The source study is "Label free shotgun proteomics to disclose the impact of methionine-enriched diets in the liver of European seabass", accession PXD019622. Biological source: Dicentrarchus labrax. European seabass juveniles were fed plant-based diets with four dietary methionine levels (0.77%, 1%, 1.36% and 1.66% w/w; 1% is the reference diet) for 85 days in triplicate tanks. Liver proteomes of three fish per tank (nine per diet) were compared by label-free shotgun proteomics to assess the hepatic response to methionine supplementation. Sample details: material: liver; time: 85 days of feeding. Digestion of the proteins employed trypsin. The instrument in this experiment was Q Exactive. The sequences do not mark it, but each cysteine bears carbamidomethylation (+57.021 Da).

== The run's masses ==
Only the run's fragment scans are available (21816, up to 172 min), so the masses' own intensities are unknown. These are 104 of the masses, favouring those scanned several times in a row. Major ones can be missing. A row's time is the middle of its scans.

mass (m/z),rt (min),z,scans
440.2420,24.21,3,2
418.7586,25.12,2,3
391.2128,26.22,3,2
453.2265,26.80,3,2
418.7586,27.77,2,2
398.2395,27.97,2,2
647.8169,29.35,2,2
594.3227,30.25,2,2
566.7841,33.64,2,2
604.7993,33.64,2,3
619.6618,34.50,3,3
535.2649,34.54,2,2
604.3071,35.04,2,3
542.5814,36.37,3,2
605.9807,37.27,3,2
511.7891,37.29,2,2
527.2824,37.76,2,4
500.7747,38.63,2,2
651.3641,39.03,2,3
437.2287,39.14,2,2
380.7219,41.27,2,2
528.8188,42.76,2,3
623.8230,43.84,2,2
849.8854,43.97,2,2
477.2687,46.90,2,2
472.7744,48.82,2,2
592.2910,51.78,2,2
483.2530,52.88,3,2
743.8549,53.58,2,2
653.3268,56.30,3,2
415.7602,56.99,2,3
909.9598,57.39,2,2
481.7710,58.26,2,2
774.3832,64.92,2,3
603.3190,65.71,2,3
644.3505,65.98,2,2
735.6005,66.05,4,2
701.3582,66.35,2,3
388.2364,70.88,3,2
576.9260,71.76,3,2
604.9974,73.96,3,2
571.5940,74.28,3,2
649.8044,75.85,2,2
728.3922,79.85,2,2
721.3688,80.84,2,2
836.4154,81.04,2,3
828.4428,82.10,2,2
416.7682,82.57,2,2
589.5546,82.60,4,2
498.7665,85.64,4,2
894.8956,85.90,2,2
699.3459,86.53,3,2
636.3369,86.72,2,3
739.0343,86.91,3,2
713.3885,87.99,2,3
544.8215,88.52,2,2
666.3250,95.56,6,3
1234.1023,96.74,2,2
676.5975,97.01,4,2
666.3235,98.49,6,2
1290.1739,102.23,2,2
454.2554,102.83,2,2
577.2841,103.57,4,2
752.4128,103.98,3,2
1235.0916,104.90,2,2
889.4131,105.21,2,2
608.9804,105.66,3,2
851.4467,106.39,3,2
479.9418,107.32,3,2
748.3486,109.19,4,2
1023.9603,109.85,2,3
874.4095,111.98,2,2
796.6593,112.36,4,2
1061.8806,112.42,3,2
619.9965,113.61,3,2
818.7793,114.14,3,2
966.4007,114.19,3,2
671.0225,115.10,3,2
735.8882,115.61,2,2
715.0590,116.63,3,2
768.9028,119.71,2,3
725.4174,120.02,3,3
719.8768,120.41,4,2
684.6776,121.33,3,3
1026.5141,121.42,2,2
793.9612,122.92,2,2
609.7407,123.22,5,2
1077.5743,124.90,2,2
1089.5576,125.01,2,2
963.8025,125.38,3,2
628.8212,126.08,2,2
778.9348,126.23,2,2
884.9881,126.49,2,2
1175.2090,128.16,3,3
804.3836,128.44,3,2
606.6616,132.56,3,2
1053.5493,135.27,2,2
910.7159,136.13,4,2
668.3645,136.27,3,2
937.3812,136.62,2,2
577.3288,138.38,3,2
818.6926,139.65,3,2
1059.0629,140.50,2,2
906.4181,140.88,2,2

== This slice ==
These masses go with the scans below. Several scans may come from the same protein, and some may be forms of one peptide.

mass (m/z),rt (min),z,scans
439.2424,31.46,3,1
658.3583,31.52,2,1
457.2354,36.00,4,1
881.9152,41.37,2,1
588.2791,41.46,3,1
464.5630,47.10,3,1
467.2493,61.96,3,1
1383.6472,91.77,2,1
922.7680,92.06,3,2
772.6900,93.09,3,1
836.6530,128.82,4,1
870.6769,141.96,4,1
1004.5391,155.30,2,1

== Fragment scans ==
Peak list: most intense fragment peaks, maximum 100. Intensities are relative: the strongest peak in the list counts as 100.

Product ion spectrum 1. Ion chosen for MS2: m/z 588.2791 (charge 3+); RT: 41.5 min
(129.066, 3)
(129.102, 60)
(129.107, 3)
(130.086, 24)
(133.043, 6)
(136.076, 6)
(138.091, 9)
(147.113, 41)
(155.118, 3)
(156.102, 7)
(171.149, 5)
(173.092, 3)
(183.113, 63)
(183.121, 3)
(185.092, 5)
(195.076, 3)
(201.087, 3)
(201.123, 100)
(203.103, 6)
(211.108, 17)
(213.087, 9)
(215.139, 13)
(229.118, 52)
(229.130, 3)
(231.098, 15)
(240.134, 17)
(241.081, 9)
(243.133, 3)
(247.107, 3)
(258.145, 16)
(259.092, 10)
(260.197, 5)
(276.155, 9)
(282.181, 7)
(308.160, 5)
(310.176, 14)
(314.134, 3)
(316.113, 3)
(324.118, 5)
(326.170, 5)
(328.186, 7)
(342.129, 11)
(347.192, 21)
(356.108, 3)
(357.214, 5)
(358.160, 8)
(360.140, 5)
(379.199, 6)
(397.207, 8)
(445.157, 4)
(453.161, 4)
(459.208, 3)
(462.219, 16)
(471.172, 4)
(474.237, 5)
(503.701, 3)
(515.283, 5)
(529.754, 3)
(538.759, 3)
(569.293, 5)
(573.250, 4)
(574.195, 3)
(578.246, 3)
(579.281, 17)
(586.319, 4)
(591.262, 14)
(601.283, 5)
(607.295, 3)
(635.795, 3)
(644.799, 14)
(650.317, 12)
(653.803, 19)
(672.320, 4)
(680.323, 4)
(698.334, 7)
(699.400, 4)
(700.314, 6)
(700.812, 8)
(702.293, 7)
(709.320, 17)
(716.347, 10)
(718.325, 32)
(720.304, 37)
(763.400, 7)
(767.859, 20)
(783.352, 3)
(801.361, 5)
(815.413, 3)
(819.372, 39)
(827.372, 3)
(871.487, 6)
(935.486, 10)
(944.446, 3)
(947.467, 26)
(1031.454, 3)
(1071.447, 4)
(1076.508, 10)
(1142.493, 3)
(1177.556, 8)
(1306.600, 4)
Suggested sequence: EVVEETEKVEEDAEK
Match confidence: 0.99
Protein: S100 calcium binding protein U (A0A8C4GSZ8)
Fragment matches: 129.102 -> y1-H2O, 130.086 -> y1-NH3, 147.113 -> y1, 173.092 -> internal AE-CO, 201.087 -> internal AE, 201.123 -> a2, 203.103 -> internal ET-CO, 211.108 -> b2-H2O, 213.087 -> internal ET-H2O, 229.118 -> b2, 231.098 -> internal ET, 241.081 -> internal EE-H2O, 258.145 -> y2-H2O, 259.092 -> internal EE, 276.155 -> y2, 310.176 -> b3-H2O, 316.113 -> internal EDA, 328.186 -> b3, 342.129 -> internal EET-H2O, 347.192 -> y3, 357.214 -> internal EKV, 358.160 -> internal VEE, 360.140 -> internal EET, 445.157 -> internal EEDA, 459.208 -> internal VEET, 462.219 -> y4, 474.237 -> y8^2+, 529.754 -> y9-H2O^2+, 538.759 -> y9^2+, 573.250 -> y5-H2O, 591.262 -> y5, 644.799 -> y11-H2O^2+, 653.803 -> y11^2+, 700.314 -> b12-NH3^2+, 700.812 -> b12-NH3^2+ M+1, 702.293 -> y6-H2O, 709.320 -> y12-H2O^2+, 718.325 -> y12^2+, 720.304 -> y6, 767.859 -> y13^2+, 801.361 -> y7-H2O, 819.372 -> y7, 947.467 -> y8, 1076.508 -> y9, 1177.556 -> y10, 1306.600 -> y11

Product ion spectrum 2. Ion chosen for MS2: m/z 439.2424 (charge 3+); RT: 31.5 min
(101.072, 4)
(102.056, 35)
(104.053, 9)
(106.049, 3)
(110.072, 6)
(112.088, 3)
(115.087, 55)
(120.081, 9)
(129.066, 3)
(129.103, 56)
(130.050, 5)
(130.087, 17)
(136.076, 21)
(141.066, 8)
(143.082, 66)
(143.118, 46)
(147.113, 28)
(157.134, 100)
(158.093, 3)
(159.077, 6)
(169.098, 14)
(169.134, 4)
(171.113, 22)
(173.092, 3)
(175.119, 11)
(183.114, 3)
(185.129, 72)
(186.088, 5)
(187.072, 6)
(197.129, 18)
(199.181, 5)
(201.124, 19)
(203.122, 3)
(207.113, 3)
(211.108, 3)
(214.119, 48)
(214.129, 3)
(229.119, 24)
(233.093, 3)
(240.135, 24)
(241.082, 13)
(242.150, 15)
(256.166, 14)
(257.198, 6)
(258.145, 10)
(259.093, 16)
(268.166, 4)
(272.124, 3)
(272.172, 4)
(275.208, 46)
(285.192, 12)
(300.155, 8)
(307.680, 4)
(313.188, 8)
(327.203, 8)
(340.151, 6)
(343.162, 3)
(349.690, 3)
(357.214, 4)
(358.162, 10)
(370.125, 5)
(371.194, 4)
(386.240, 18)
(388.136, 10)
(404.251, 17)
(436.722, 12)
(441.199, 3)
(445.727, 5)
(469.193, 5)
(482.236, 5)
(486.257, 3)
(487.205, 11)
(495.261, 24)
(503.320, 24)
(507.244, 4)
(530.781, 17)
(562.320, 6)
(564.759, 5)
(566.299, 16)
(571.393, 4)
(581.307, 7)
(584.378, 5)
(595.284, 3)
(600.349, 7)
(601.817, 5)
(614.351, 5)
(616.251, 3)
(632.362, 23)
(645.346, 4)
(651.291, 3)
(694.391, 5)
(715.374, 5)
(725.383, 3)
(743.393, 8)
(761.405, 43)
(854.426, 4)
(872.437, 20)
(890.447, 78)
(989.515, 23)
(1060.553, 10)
Suggested sequence: LAAAVEEEVEKK
Match confidence: 0.99
Protein: S100 calcium binding protein U (A0A8C4GSZ8)
Fragment matches: 102.056 -> imm. E, 115.087 -> internal AA-CO, 129.103 -> y1-H2O, 130.087 -> y1-NH3, 143.082 -> internal AA, 143.118 -> internal AV-CO, 147.113 -> y1, 157.134 -> a2, 171.113 -> internal AV, 185.129 -> b2, 201.124 -> internal VE-CO, 211.108 -> internal VE-H2O, 214.119 -> internal AAA, 229.119 -> internal VE, 240.135 -> internal EK-H2O, 241.082 -> internal EE-H2O, 242.150 -> internal AAV, 256.166 -> b3, 257.198 -> y2-H2O, 258.145 -> internal EK, 259.093 -> internal EE, 275.208 -> y2, 300.155 -> internal AVE, 307.680 -> y5-H2O^2+, 313.188 -> internal AAAV, 327.203 -> b4, 340.151 -> internal VEE-H2O, 357.214 -> internal VEK, 358.162 -> internal VEE, 370.125 -> internal EEE-H2O, 371.194 -> internal AAVE, 386.240 -> y3-H2O, 388.136 -> internal EEE, 404.251 -> y3, 436.722 -> y7-H2O^2+, 445.727 -> y7^2+, 486.257 -> y8-H2O^2+, 487.205 -> internal VEEE, 495.261 -> y8^2+, 503.320 -> y4, 530.781 -> y9^2+, 566.299 -> y10^2+, 601.817 -> y11^2+, 614.351 -> y5-H2O, 632.362 -> y5, 743.393 -> y6-H2O, 761.405 -> y6, 872.437 -> y7-H2O, 890.447 -> y7, 989.515 -> y8, 1060.553 -> y9

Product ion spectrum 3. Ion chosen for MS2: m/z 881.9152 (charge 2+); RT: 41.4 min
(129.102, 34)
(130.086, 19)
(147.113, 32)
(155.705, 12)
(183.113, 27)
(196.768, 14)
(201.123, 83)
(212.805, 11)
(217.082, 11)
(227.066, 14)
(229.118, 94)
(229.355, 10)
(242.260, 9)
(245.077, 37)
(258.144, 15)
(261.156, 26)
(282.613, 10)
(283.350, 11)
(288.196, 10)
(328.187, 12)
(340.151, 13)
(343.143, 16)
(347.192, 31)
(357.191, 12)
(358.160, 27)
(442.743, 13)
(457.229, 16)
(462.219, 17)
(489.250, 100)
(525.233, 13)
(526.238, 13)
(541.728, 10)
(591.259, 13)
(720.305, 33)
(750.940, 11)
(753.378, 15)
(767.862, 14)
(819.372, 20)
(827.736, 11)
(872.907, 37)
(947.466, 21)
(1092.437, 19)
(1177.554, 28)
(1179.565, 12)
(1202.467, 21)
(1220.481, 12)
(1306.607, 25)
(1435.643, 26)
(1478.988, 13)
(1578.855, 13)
The same neutral mass as scan 1, in a different charge state and at about the same time. Recurring here: scan 1's y4, y5, y6, y7, y8, y10, y11 and y13^2+.
Suggested sequence: EVVEETEKVEEDAEK
Match confidence: 0.99
Protein: S100 calcium binding protein U (A0A8C4GSZ8)
Fragment matches: 129.102 -> y1-H2O, 130.086 -> y1-NH3, 147.113 -> y1, 201.123 -> a2, 217.082 -> internal ED-CO, 227.066 -> internal ED-H2O, 229.118 -> b2, 245.077 -> internal ED, 258.144 -> y2-H2O, 328.187 -> b3, 340.151 -> internal VEE-H2O, 347.192 -> y3, 358.160 -> internal VEE, 457.229 -> b4, 462.219 -> y4, 591.259 -> y5, 720.305 -> y6, 767.862 -> y13^2+, 819.372 -> y7, 872.907 -> p-H2O^2+, 947.466 -> y8, 1177.554 -> y10, 1306.607 -> y11, 1435.643 -> y12

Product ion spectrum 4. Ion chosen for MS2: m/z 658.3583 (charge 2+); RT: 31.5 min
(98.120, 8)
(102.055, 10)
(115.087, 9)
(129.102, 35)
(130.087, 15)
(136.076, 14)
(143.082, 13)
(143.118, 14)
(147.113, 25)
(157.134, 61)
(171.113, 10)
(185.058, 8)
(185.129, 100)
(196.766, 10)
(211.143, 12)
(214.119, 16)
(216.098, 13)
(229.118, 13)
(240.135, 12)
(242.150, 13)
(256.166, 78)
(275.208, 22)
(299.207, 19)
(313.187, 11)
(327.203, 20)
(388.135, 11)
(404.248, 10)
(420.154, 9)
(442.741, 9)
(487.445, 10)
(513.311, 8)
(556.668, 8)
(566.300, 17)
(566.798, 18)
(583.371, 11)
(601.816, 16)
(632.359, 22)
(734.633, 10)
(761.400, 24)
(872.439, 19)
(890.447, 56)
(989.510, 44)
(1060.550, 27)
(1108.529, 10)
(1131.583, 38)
The same neutral mass as scan 2, in a different charge state and at about the same time. The peaks in common include that scan's y3, y5, y6, y7, y8, y9, y10^2+ and y11^2+.
Suggested sequence: LAAAVEEEVEKK
Match confidence: 0.99
Protein: S100 calcium binding protein U (A0A8C4GSZ8)
Fragment matches: 102.055 -> imm. E, 115.087 -> internal AA-CO, 129.102 -> y1-H2O, 130.087 -> y1-NH3, 143.082 -> internal AA, 143.118 -> internal AV-CO, 147.113 -> y1, 157.134 -> a2, 171.113 -> internal AV, 185.129 -> b2, 214.119 -> internal AAA, 229.118 -> internal VE, 242.150 -> internal AAV, 256.166 -> b3, 275.208 -> y2, 299.207 -> a4, 313.187 -> internal AAAV, 327.203 -> b4, 388.135 -> internal EEE, 404.248 -> y3, 566.300 -> y10^2+, 566.798 -> y10^2+ M+1, 601.816 -> y11^2+, 632.359 -> y5, 761.400 -> y6, 872.439 -> y7-H2O, 890.447 -> y7, 989.510 -> y8, 1060.550 -> y9, 1131.583 -> y10

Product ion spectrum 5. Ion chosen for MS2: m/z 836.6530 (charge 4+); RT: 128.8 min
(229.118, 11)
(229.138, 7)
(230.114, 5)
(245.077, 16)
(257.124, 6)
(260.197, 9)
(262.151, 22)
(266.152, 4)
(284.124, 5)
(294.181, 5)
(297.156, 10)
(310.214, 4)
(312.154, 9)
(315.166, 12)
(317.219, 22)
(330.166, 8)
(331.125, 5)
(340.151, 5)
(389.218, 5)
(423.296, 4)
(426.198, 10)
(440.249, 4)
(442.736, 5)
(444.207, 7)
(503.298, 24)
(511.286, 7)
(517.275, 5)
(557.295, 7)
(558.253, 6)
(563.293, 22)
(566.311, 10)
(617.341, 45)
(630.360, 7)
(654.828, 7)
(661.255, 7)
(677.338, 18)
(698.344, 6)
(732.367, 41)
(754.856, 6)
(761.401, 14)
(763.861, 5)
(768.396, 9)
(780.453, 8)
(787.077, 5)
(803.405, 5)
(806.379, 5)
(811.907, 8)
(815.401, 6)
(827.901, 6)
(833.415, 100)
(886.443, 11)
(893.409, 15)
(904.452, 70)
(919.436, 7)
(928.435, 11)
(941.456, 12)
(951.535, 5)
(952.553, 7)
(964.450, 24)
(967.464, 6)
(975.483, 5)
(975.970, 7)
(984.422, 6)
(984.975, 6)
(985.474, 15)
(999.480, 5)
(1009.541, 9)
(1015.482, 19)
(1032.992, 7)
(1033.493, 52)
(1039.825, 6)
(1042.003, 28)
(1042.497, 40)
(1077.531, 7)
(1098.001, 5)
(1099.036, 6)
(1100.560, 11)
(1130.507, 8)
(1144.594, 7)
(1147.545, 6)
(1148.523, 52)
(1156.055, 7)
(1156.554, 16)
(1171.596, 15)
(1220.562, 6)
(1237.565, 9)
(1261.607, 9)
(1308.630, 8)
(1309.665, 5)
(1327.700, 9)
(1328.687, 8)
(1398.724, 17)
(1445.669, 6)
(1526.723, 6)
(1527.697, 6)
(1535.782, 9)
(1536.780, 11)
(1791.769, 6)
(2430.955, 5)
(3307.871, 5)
Suggested sequence: NLSELLSDREGIAHSMQSNLDEATDNWGIK
Match confidence: 0.99
Protein: a variant or close relative of Stomatin (stom, A0A8P4GFI2)
Fragment matches: 229.118 -> internal LD, 245.077 -> internal DE, 260.197 -> y2, 297.156 -> b3-H2O, 312.154 -> internal LSE-H2O, 315.166 -> b3, 317.219 -> y3, 330.166 -> internal LSE, 331.125 -> internal TDN, 426.198 -> b4-H2O, 444.207 -> b4, 503.298 -> y4, 557.295 -> b5, 617.341 -> y5, 732.367 -> y6, 768.396 -> b14^2+, 803.405 -> b15-NH3^2+, 811.907 -> b15^2+, 815.401 -> y7-H2O, 833.415 -> y7, 886.443 -> y8-H2O, 904.452 -> y8, 941.456 -> b17^2+, 967.464 -> y26^3+, 975.970 -> b18-H2O^2+, 984.975 -> b18^2+, 1015.482 -> y9-H2O, 1032.992 -> b19-H2O^2+, 1033.493 -> y9, 1042.003 -> b19^2+, 1042.497 -> b19^2+ M+1, 1130.507 -> y10-H2O, 1147.545 -> b21-NH3^2+, 1148.523 -> y10, 1156.055 -> b21^2+, 1156.554 -> b21^2+ M+1, 1261.607 -> y11, 1309.665 -> b12-H2O, 1398.724 -> b13, 1535.782 -> b14, 1536.780 -> b14 M+1

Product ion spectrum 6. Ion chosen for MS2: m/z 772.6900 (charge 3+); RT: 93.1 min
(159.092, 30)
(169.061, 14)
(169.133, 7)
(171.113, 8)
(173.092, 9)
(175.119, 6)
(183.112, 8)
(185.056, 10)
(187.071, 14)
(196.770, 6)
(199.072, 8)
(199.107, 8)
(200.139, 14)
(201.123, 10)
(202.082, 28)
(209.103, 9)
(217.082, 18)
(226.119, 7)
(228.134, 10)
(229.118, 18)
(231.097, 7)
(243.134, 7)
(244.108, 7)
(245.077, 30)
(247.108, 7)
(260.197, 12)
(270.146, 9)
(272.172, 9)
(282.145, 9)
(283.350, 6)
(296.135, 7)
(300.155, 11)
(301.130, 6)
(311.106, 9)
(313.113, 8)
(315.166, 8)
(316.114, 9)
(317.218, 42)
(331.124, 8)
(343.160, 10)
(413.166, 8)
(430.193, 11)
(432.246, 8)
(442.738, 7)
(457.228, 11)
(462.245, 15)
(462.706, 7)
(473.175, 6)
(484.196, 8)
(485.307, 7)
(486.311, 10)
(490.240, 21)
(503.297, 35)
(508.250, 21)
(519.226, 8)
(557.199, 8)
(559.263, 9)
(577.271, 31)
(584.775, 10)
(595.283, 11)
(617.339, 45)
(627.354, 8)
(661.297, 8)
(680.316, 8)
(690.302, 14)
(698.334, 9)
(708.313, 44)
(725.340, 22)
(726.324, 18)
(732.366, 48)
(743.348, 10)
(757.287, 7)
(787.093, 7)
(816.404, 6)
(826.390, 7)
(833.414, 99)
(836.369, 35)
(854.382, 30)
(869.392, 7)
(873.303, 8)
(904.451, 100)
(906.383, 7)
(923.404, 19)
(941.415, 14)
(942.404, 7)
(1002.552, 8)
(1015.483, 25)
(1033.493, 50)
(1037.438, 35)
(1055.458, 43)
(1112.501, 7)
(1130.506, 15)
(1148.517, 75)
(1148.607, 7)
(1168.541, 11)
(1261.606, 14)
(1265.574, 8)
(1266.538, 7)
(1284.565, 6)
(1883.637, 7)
Relative to scan 5, the neutral mass is about 1027.53 Da lighter. Shared peaks include that scan's y4, y5, y6, y7, y8, y9, y10 and y11. Shifted by that mass: scan 5's b14 to 508.250 (b5 here).
Suggested sequence: EGIAHSMQSNLDEATDNWGIK
Match confidence: 0.99
Protein: a variant or close relative of Stomatin (stom, A0A8P4GFI2)
Fragment matches: 159.092 -> imm. W, 169.061 -> b2-H2O, 171.113 -> internal GI, 173.092 -> internal AT, 187.071 -> b2, 199.072 -> internal TD-H2O, 200.139 -> internal NL-CO, 201.123 -> internal LD-CO, 202.082 -> internal SN, 209.103 -> internal AH, 217.082 -> internal TD, 228.134 -> internal NL, 229.118 -> internal LD, 244.108 -> internal WG, 245.077 -> internal DE, 260.197 -> y2, 282.145 -> b3-H2O, 296.135 -> internal AHS, 300.155 -> b3, 301.130 -> internal NW, 313.113 -> internal TDN-H2O, 315.166 -> internal SNL, 316.114 -> internal DEA, 317.218 -> y3, 331.124 -> internal TDN, 343.160 -> internal NLD, 430.193 -> internal SNLD, 473.175 -> internal DNWG, 484.196 -> internal HSMQ, 490.240 -> b5-H2O, 503.297 -> y4, 508.250 -> b5, 519.226 -> b10-H2O^2+, 577.271 -> b6-H2O, 584.775 -> b11^2+, 595.283 -> b6, 617.339 -> y5, 708.313 -> b7-H2O, 726.324 -> b7, 732.366 -> y6, 826.390 -> a8, 833.414 -> y7, 836.369 -> b8-H2O, 854.382 -> b8, 904.451 -> y8, 923.404 -> b9-H2O, 941.415 -> b9, 1015.483 -> y9-H2O, 1033.493 -> y9, 1037.438 -> b10-H2O, 1055.458 -> b10, 1130.506 -> y10-H2O, 1148.517 -> y10, 1168.541 -> b11, 1261.606 -> y11, 1266.538 -> b12-NH3

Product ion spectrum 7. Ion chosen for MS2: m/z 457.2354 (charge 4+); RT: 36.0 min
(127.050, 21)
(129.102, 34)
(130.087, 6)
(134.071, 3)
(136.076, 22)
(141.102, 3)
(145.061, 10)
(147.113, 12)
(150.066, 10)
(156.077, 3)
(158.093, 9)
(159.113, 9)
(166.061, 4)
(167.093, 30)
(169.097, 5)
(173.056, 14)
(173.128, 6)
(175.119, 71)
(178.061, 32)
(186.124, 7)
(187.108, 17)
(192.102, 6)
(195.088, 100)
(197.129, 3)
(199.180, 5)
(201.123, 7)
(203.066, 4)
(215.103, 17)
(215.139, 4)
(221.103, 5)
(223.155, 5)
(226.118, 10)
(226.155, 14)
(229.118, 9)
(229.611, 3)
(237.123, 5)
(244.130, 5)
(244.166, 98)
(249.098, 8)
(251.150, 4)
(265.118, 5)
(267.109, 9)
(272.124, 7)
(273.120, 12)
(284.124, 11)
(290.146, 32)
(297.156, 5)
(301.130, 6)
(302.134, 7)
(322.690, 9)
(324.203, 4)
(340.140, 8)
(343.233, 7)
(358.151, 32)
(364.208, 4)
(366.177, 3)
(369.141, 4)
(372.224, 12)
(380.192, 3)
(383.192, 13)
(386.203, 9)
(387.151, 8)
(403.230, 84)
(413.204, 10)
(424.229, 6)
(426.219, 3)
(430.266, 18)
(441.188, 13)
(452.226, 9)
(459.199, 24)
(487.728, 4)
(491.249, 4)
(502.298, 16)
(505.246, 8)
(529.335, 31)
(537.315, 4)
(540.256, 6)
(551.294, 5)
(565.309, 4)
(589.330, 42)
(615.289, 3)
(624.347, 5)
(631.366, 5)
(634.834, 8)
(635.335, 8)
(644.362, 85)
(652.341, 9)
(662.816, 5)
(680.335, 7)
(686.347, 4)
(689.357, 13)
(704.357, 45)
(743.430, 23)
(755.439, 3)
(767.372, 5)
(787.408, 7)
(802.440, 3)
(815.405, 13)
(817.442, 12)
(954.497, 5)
Suggested sequence: GHYTVGKEHIDSVLDR
Match confidence: 0.99
Protein: Tubulin alpha chain (LOC127378933, A0A8C4IV72)
Fragment matches: 136.076 -> imm. Y, 158.093 -> y1-NH3, 159.113 -> internal SV-CO, 167.093 -> a2, 169.097 -> internal SV-H2O, 173.128 -> internal TV-CO, 175.119 -> y1, 186.124 -> internal GK, 187.108 -> internal SV, 195.088 -> b2, 201.123 -> internal TV, 203.066 -> internal DS, 223.155 -> internal HI-CO, 229.118 -> internal ID, 237.123 -> internal YT-CO, 249.098 -> internal EH-H2O, 251.150 -> internal HI, 265.118 -> internal YT, 267.109 -> internal EH, 273.120 -> y2-NH3, 284.124 -> internal DSV-H2O, 290.146 -> y2, 301.130 -> internal HY, 302.134 -> internal DSV, 340.140 -> b3-H2O, 358.151 -> b3, 366.177 -> internal HID, 380.192 -> internal EHI, 386.203 -> y3-NH3, 403.230 -> y3, 413.204 -> b11^3+, 441.188 -> b4-H2O, 452.226 -> internal GKEH, 459.199 -> b4, 502.298 -> y4, 505.246 -> b9^2+, 540.256 -> b5-H2O, 589.330 -> y5, 615.289 -> b6, 634.834 -> y11^2+, 635.335 -> y11^2+ M+1, 662.816 -> b12^2+, 686.347 -> y6-H2O, 704.357 -> y6, 817.442 -> y7, 954.497 -> y8

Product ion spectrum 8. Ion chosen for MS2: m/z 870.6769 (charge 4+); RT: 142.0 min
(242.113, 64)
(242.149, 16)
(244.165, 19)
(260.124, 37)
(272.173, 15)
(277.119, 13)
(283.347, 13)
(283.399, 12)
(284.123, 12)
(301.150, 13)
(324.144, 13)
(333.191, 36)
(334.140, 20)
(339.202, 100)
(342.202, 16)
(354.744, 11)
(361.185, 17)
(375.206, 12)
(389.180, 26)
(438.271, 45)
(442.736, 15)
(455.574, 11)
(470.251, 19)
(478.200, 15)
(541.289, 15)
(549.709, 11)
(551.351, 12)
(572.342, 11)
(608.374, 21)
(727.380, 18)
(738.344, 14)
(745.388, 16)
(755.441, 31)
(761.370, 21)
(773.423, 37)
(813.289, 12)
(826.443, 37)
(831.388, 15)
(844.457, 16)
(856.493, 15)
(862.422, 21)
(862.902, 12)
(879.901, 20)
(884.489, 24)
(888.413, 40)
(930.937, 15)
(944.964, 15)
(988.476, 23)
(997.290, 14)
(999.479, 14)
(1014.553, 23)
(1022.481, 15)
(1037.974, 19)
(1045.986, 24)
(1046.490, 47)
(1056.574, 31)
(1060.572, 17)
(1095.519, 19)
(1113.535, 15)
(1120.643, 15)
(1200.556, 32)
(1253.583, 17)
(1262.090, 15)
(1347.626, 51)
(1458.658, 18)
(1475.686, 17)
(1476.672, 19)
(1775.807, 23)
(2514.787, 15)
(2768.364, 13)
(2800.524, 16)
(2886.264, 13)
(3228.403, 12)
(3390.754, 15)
Suggested sequence: SATFPLQVLGFEVDSINSVQFSNHTGYAHWK
Match confidence: 0.99
Protein: Pyridoxal kinase (A0A8C4D901)
Fragment matches: 242.113 -> b3-H2O, 242.149 -> internal LQ, 260.124 -> b3, 277.119 -> internal FE, 301.150 -> internal NSV, 324.144 -> internal HW, 333.191 -> y2, 334.140 -> internal GFE, 339.202 -> internal PLQ, 389.180 -> b4-H2O, 438.271 -> internal PLQV, 470.251 -> y3, 541.289 -> y4, 551.351 -> internal PLQVL, 608.374 -> internal PLQVLG, 727.380 -> b7-H2O, 738.344 -> y12^2+, 745.388 -> b7, 761.370 -> y6, 826.443 -> b8-H2O, 831.388 -> y14^2+, 844.457 -> b8, 862.422 -> y7, 879.901 -> y15-NH3^2+, 888.413 -> y15^2+, 944.964 -> y16^2+, 988.476 -> y17^2+, 999.479 -> y8, 1014.553 -> b10, 1045.986 -> y18^2+, 1046.490 -> y18^2+ M+1, 1095.519 -> y19^2+, 1113.535 -> y9, 1200.556 -> y10, 1253.583 -> y22-NH3^2+, 1262.090 -> y22^2+, 1347.626 -> y11, 1458.658 -> y12-NH3, 1475.686 -> y12, 1775.807 -> y15

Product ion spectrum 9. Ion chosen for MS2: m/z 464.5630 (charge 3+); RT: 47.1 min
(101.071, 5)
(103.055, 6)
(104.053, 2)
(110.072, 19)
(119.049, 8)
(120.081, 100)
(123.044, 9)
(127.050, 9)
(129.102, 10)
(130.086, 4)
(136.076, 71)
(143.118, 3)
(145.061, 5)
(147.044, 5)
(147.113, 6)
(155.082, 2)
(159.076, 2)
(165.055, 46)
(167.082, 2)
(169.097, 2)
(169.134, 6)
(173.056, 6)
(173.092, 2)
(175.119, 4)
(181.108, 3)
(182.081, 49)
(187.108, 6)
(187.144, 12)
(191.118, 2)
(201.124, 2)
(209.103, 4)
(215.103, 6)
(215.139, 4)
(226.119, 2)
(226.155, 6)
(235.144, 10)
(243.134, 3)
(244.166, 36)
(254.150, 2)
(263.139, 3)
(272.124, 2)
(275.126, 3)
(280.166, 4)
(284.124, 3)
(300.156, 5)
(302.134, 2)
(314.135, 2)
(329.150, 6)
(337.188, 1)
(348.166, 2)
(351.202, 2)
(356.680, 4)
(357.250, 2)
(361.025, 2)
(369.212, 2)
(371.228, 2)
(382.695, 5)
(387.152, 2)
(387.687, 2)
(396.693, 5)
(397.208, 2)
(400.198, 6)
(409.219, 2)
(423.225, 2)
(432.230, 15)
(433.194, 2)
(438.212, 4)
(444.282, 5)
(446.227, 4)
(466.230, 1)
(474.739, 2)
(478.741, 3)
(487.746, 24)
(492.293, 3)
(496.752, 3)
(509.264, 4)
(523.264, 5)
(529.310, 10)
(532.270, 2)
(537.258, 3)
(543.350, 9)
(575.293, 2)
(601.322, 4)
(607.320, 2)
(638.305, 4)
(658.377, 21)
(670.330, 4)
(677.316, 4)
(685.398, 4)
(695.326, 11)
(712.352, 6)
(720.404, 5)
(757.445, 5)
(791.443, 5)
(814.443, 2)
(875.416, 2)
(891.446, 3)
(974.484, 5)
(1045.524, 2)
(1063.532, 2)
Suggested sequence: no confident match

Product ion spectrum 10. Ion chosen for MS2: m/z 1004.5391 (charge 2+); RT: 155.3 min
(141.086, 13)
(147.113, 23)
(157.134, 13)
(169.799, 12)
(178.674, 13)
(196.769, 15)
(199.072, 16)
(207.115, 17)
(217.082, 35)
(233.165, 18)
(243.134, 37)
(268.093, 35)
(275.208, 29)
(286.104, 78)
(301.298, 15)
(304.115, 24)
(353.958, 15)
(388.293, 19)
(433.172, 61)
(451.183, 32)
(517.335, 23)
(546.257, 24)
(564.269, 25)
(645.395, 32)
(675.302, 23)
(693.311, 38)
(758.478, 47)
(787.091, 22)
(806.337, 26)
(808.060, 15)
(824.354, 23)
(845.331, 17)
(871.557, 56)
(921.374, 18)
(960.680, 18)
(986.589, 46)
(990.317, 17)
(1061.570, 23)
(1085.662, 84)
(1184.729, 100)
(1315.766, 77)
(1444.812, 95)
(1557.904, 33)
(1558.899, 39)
Suggested sequence: DTSFLEMVVDIIQELKK
Match confidence: 0.99
Protein: Pyridoxal kinase (A0A8C4D901)
Fragment matches: 147.113 -> y1, 199.072 -> b2-H2O, 217.082 -> b2, 243.134 -> internal LE, 275.208 -> y2, 286.104 -> b3-H2O, 304.115 -> b3, 388.293 -> y3, 433.172 -> b4-H2O, 451.183 -> b4, 517.335 -> y4, 546.257 -> b5-H2O, 564.269 -> b5, 645.395 -> y5, 675.302 -> b6-H2O, 693.311 -> b6, 758.478 -> y6, 806.337 -> b7-H2O, 824.354 -> b7, 871.557 -> y7, 986.589 -> y8, 1085.662 -> y9, 1184.729 -> y10, 1315.766 -> y11, 1444.812 -> y12, 1557.904 -> y13, 1558.899 -> y13 M+1

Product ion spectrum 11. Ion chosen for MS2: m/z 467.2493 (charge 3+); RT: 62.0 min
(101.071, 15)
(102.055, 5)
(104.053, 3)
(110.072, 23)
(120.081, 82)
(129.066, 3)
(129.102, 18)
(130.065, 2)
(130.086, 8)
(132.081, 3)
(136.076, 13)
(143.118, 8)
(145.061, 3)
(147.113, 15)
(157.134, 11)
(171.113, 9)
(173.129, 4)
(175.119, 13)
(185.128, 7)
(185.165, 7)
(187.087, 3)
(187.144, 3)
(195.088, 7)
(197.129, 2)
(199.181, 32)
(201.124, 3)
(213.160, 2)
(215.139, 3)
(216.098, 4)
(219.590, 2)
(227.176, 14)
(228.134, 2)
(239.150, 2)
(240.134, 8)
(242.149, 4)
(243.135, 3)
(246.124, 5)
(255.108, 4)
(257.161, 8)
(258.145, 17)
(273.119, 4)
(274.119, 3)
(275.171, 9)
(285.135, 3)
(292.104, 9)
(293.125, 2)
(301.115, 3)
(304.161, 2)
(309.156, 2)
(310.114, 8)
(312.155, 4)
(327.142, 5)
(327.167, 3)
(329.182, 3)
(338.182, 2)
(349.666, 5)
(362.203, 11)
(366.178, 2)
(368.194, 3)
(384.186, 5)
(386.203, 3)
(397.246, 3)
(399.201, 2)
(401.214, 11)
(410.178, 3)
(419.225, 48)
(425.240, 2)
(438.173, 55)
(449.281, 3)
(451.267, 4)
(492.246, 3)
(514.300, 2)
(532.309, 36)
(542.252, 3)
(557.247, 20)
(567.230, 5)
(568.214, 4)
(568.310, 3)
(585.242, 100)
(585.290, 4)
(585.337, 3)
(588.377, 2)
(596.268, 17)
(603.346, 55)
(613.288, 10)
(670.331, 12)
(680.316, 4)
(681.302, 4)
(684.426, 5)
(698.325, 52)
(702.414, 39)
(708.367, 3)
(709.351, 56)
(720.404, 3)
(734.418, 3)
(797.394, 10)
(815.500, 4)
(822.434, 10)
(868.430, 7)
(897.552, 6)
Suggested sequence: HGDQFLVALGSQK
Match confidence: 0.99
Protein: Pyridoxal kinase (A0A8C4D901)
Fragment matches: 101.071 -> imm. Q, 110.072 -> imm. H, 120.081 -> imm. F, 129.102 -> y1-H2O, 130.086 -> y1-NH3, 143.118 -> internal VA-CO, 145.061 -> internal GS, 147.113 -> y1, 157.134 -> internal AL-CO, 171.113 -> internal VA, 185.128 -> internal AL, 185.165 -> internal LV-CO, 195.088 -> b2, 213.160 -> internal LV, 216.098 -> internal SQ, 219.590 -> b4^2+, 242.149 -> internal ALG, 255.108 -> internal GSQ-H2O, 257.161 -> y2-H2O, 258.145 -> y2-NH3, 273.119 -> internal GSQ, 275.171 -> y2, 292.104 -> b3-H2O, 293.125 -> b5^2+, 301.115 -> internal GDQ, 310.114 -> b3, 329.182 -> internal ALGS, 349.666 -> b6^2+, 362.203 -> y3, 386.203 -> internal LGSQ, 399.201 -> b7^2+, 401.214 -> y4-H2O, 410.178 -> a4, 419.225 -> y4, 438.173 -> b4, 514.300 -> y5-H2O, 532.309 -> y5, 557.247 -> a5, 567.230 -> b5-H2O, 568.214 -> b5-NH3, 585.242 -> b5, 585.337 -> y6-H2O, 603.346 -> y6, 670.331 -> a6, 680.316 -> b6-H2O, 681.302 -> b6-NH3, 698.325 -> b6, 702.414 -> y7, 797.394 -> b7, 815.500 -> y8, 868.430 -> b8

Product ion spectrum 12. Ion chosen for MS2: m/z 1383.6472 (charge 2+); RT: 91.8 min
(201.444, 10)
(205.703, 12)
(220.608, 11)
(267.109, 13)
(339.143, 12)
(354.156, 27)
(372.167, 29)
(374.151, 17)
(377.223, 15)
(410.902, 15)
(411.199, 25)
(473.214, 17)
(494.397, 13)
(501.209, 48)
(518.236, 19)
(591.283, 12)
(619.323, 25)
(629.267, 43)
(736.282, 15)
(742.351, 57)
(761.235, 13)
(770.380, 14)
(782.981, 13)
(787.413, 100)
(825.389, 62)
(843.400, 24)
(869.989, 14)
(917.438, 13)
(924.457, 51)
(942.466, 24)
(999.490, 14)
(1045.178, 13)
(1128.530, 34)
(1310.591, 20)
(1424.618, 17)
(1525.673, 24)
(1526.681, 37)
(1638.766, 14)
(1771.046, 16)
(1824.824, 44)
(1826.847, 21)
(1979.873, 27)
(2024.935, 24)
Suggested sequence: AYHEQLTVGEITNSCFEPANQMVK
Match confidence: 0.99
Protein: Tubulin alpha chain (LOC127378933, A0A8C4IV72)
Fragment matches: 267.109 -> internal HE, 354.156 -> b3-H2O, 372.167 -> b3, 374.151 -> internal NQM, 377.223 -> y3, 411.199 -> internal PANQ, 473.214 -> a4, 501.209 -> b4, 619.323 -> y5, 629.267 -> b5, 742.351 -> b6, 770.380 -> y7-NH3, 787.413 -> y7, 825.389 -> b7-H2O, 843.400 -> b7, 924.457 -> b8-H2O, 942.466 -> b8, 999.490 -> b9, 1128.530 -> b10, 1310.591 -> y11, 1424.618 -> y12, 1525.673 -> y13, 1526.681 -> y13 M+1, 1638.766 -> y14, 1824.824 -> y16, 1979.873 -> b17, 2024.935 -> y18

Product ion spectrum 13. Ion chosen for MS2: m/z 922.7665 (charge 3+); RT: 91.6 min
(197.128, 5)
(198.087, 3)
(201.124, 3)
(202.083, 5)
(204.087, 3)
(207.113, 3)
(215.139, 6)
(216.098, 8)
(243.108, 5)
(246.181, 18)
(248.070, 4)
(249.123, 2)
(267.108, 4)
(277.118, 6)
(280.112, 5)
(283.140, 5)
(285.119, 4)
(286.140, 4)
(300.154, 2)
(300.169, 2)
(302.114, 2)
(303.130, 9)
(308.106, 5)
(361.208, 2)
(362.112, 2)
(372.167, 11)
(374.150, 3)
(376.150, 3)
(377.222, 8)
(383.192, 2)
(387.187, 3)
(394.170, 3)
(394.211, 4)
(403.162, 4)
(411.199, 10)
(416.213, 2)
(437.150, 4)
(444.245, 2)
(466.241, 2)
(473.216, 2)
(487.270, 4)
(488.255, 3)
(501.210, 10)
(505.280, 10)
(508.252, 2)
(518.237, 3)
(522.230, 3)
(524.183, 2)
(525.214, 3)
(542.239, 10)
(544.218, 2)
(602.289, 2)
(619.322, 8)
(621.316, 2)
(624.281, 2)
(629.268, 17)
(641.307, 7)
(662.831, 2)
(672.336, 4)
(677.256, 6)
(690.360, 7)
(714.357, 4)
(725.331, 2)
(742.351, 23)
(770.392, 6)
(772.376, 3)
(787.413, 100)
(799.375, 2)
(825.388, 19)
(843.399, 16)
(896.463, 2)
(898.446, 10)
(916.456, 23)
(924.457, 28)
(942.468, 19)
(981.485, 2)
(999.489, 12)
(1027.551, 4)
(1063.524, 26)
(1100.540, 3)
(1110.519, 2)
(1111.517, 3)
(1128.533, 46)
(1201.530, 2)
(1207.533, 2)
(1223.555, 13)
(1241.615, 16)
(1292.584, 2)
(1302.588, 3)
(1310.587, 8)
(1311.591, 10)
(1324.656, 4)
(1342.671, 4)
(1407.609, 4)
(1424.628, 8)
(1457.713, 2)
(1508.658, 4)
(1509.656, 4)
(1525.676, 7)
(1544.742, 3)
The same neutral mass as scan 12, at another charge and at about the same time. Recurring here: scan 12's b9, b10, y3, y5, y7, y11, y12 and y13.
Suggested sequence: AYHEQLTVGEITNSCFEPANQMVK
Match confidence: 0.99
Protein: Tubulin alpha chain (LOC127378933, A0A8C4IV72)
Fragment matches: 197.128 -> internal LT-H2O, 198.087 -> internal TN-H2O, 201.124 -> internal TV, 202.083 -> internal NS, 207.113 -> a2, 215.139 -> internal LT, 216.098 -> internal TN, 243.108 -> internal NQ, 246.181 -> y2, 248.070 -> internal SC, 249.123 -> internal FE-CO, 267.108 -> internal HE, 277.118 -> internal FE, 280.112 -> internal CF-CO, 283.140 -> internal PAN, 285.119 -> internal TNS-H2O, 286.140 -> internal VGE, 300.154 -> internal GEI, 303.130 -> internal TNS, 308.106 -> internal CF, 362.112 -> internal NSC, 372.167 -> b3, 374.150 -> internal NQM, 377.222 -> y3, 387.187 -> internal TVGE, 394.211 -> y7^2+, 411.199 -> internal PANQ, 416.213 -> internal ITNS, 437.150 -> internal CFE, 473.216 -> a4, 487.270 -> y4-H2O, 488.255 -> y4-NH3, 501.210 -> b4, 505.280 -> y4, 508.252 -> internal HEQL, 524.183 -> internal SCFE, 542.239 -> internal PANQM, 619.322 -> y5, 621.316 -> b11^2+, 629.268 -> b5, 641.307 -> internal PANQMV, 662.831 -> b12-H2O^2+, 690.360 -> y6, 714.357 -> a6, 725.331 -> b6-NH3, 742.351 -> b6, 770.392 -> y7-NH3, 772.376 -> b14^2+, 787.413 -> y7, 825.388 -> b7-H2O, 843.399 -> b7, 898.446 -> y8-H2O, 916.456 -> y8, 924.457 -> b8-H2O, 942.468 -> b8, 981.485 -> b9-H2O, 999.489 -> b9, 1063.524 -> y9, 1100.540 -> a10, 1110.519 -> b10-H2O, 1111.517 -> b10-H2O M+1, 1128.533 -> b10, 1223.555 -> y10, 1241.615 -> b11, 1292.584 -> y11-H2O, 1310.587 -> y11, 1311.591 -> y11 M+1, 1324.656 -> b12-H2O, 1342.671 -> b12, 1407.609 -> y12-NH3, 1424.628 -> y12, 1508.658 -> y13-NH3, 1509.656 -> y13-NH3 M+1, 1525.676 -> y13

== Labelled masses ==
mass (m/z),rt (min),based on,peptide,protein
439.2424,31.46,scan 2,LAAAVEEEVEKK,S100 calcium binding protein U (A0A8C4GSZ8)
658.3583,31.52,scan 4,LAAAVEEEVEKK,S100 calcium binding protein U (A0A8C4GSZ8)
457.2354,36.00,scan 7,GHYTVGKEHIDSVLDR,Tubulin alpha chain (A0A8C4IV72)
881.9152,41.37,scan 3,EVVEETEKVEEDAEK,S100 calcium binding protein U (A0A8C4GSZ8)
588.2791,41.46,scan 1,EVVEETEKVEEDAEK,S100 calcium binding protein U (A0A8C4GSZ8)
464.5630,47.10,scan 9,unassigned,-
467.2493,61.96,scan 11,HGDQFLVALGSQK,Pyridoxal kinase (A0A8C4D901)
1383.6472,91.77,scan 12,AYHEQLTVGEITNSCFEPANQMVK,Tubulin alpha chain (A0A8C4IV72)
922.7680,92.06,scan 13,AYHEQLTVGEITNSCFEPANQMVK,Tubulin alpha chain (A0A8C4IV72)
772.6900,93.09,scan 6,EGIAHSMQSNLDEATDNWGIK,a variant or close relative of stom
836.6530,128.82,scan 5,NLSELLSDREGIAHSMQSNLDEATDNWGIK,a variant or close relative of stom
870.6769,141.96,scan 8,SATFPLQVLGFEVDSINSVQFSNHTGYAHWK,Pyridoxal kinase (A0A8C4D901)
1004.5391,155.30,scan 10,DTSFLEMVVDIIQELKK,Pyridoxal kinase (A0A8C4D901)

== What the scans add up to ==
- Scans 1, 2, 3 and 4: 2 peptides of S100 calcium binding protein U (A0A8C4GSZ8). These scans cover residues 294-320 of its 326 residues.
- Scans 5 and 6: 2 peptides of Stomatin (stom, A0A8P4GFI2) or of its close relatives.
- Scans 7, 12 and 13: 2 peptides of Tubulin alpha chain (LOC127378933, A0A8C4IV72). These scans cover residues 111-126 and 286-309 of its 454 residues.
- Scans 8, 10 and 11: 3 peptides of Pyridoxal kinase (A0A8C4D901). These scans cover residues 21-51, 85-101 and 190-202 of its 312 residues.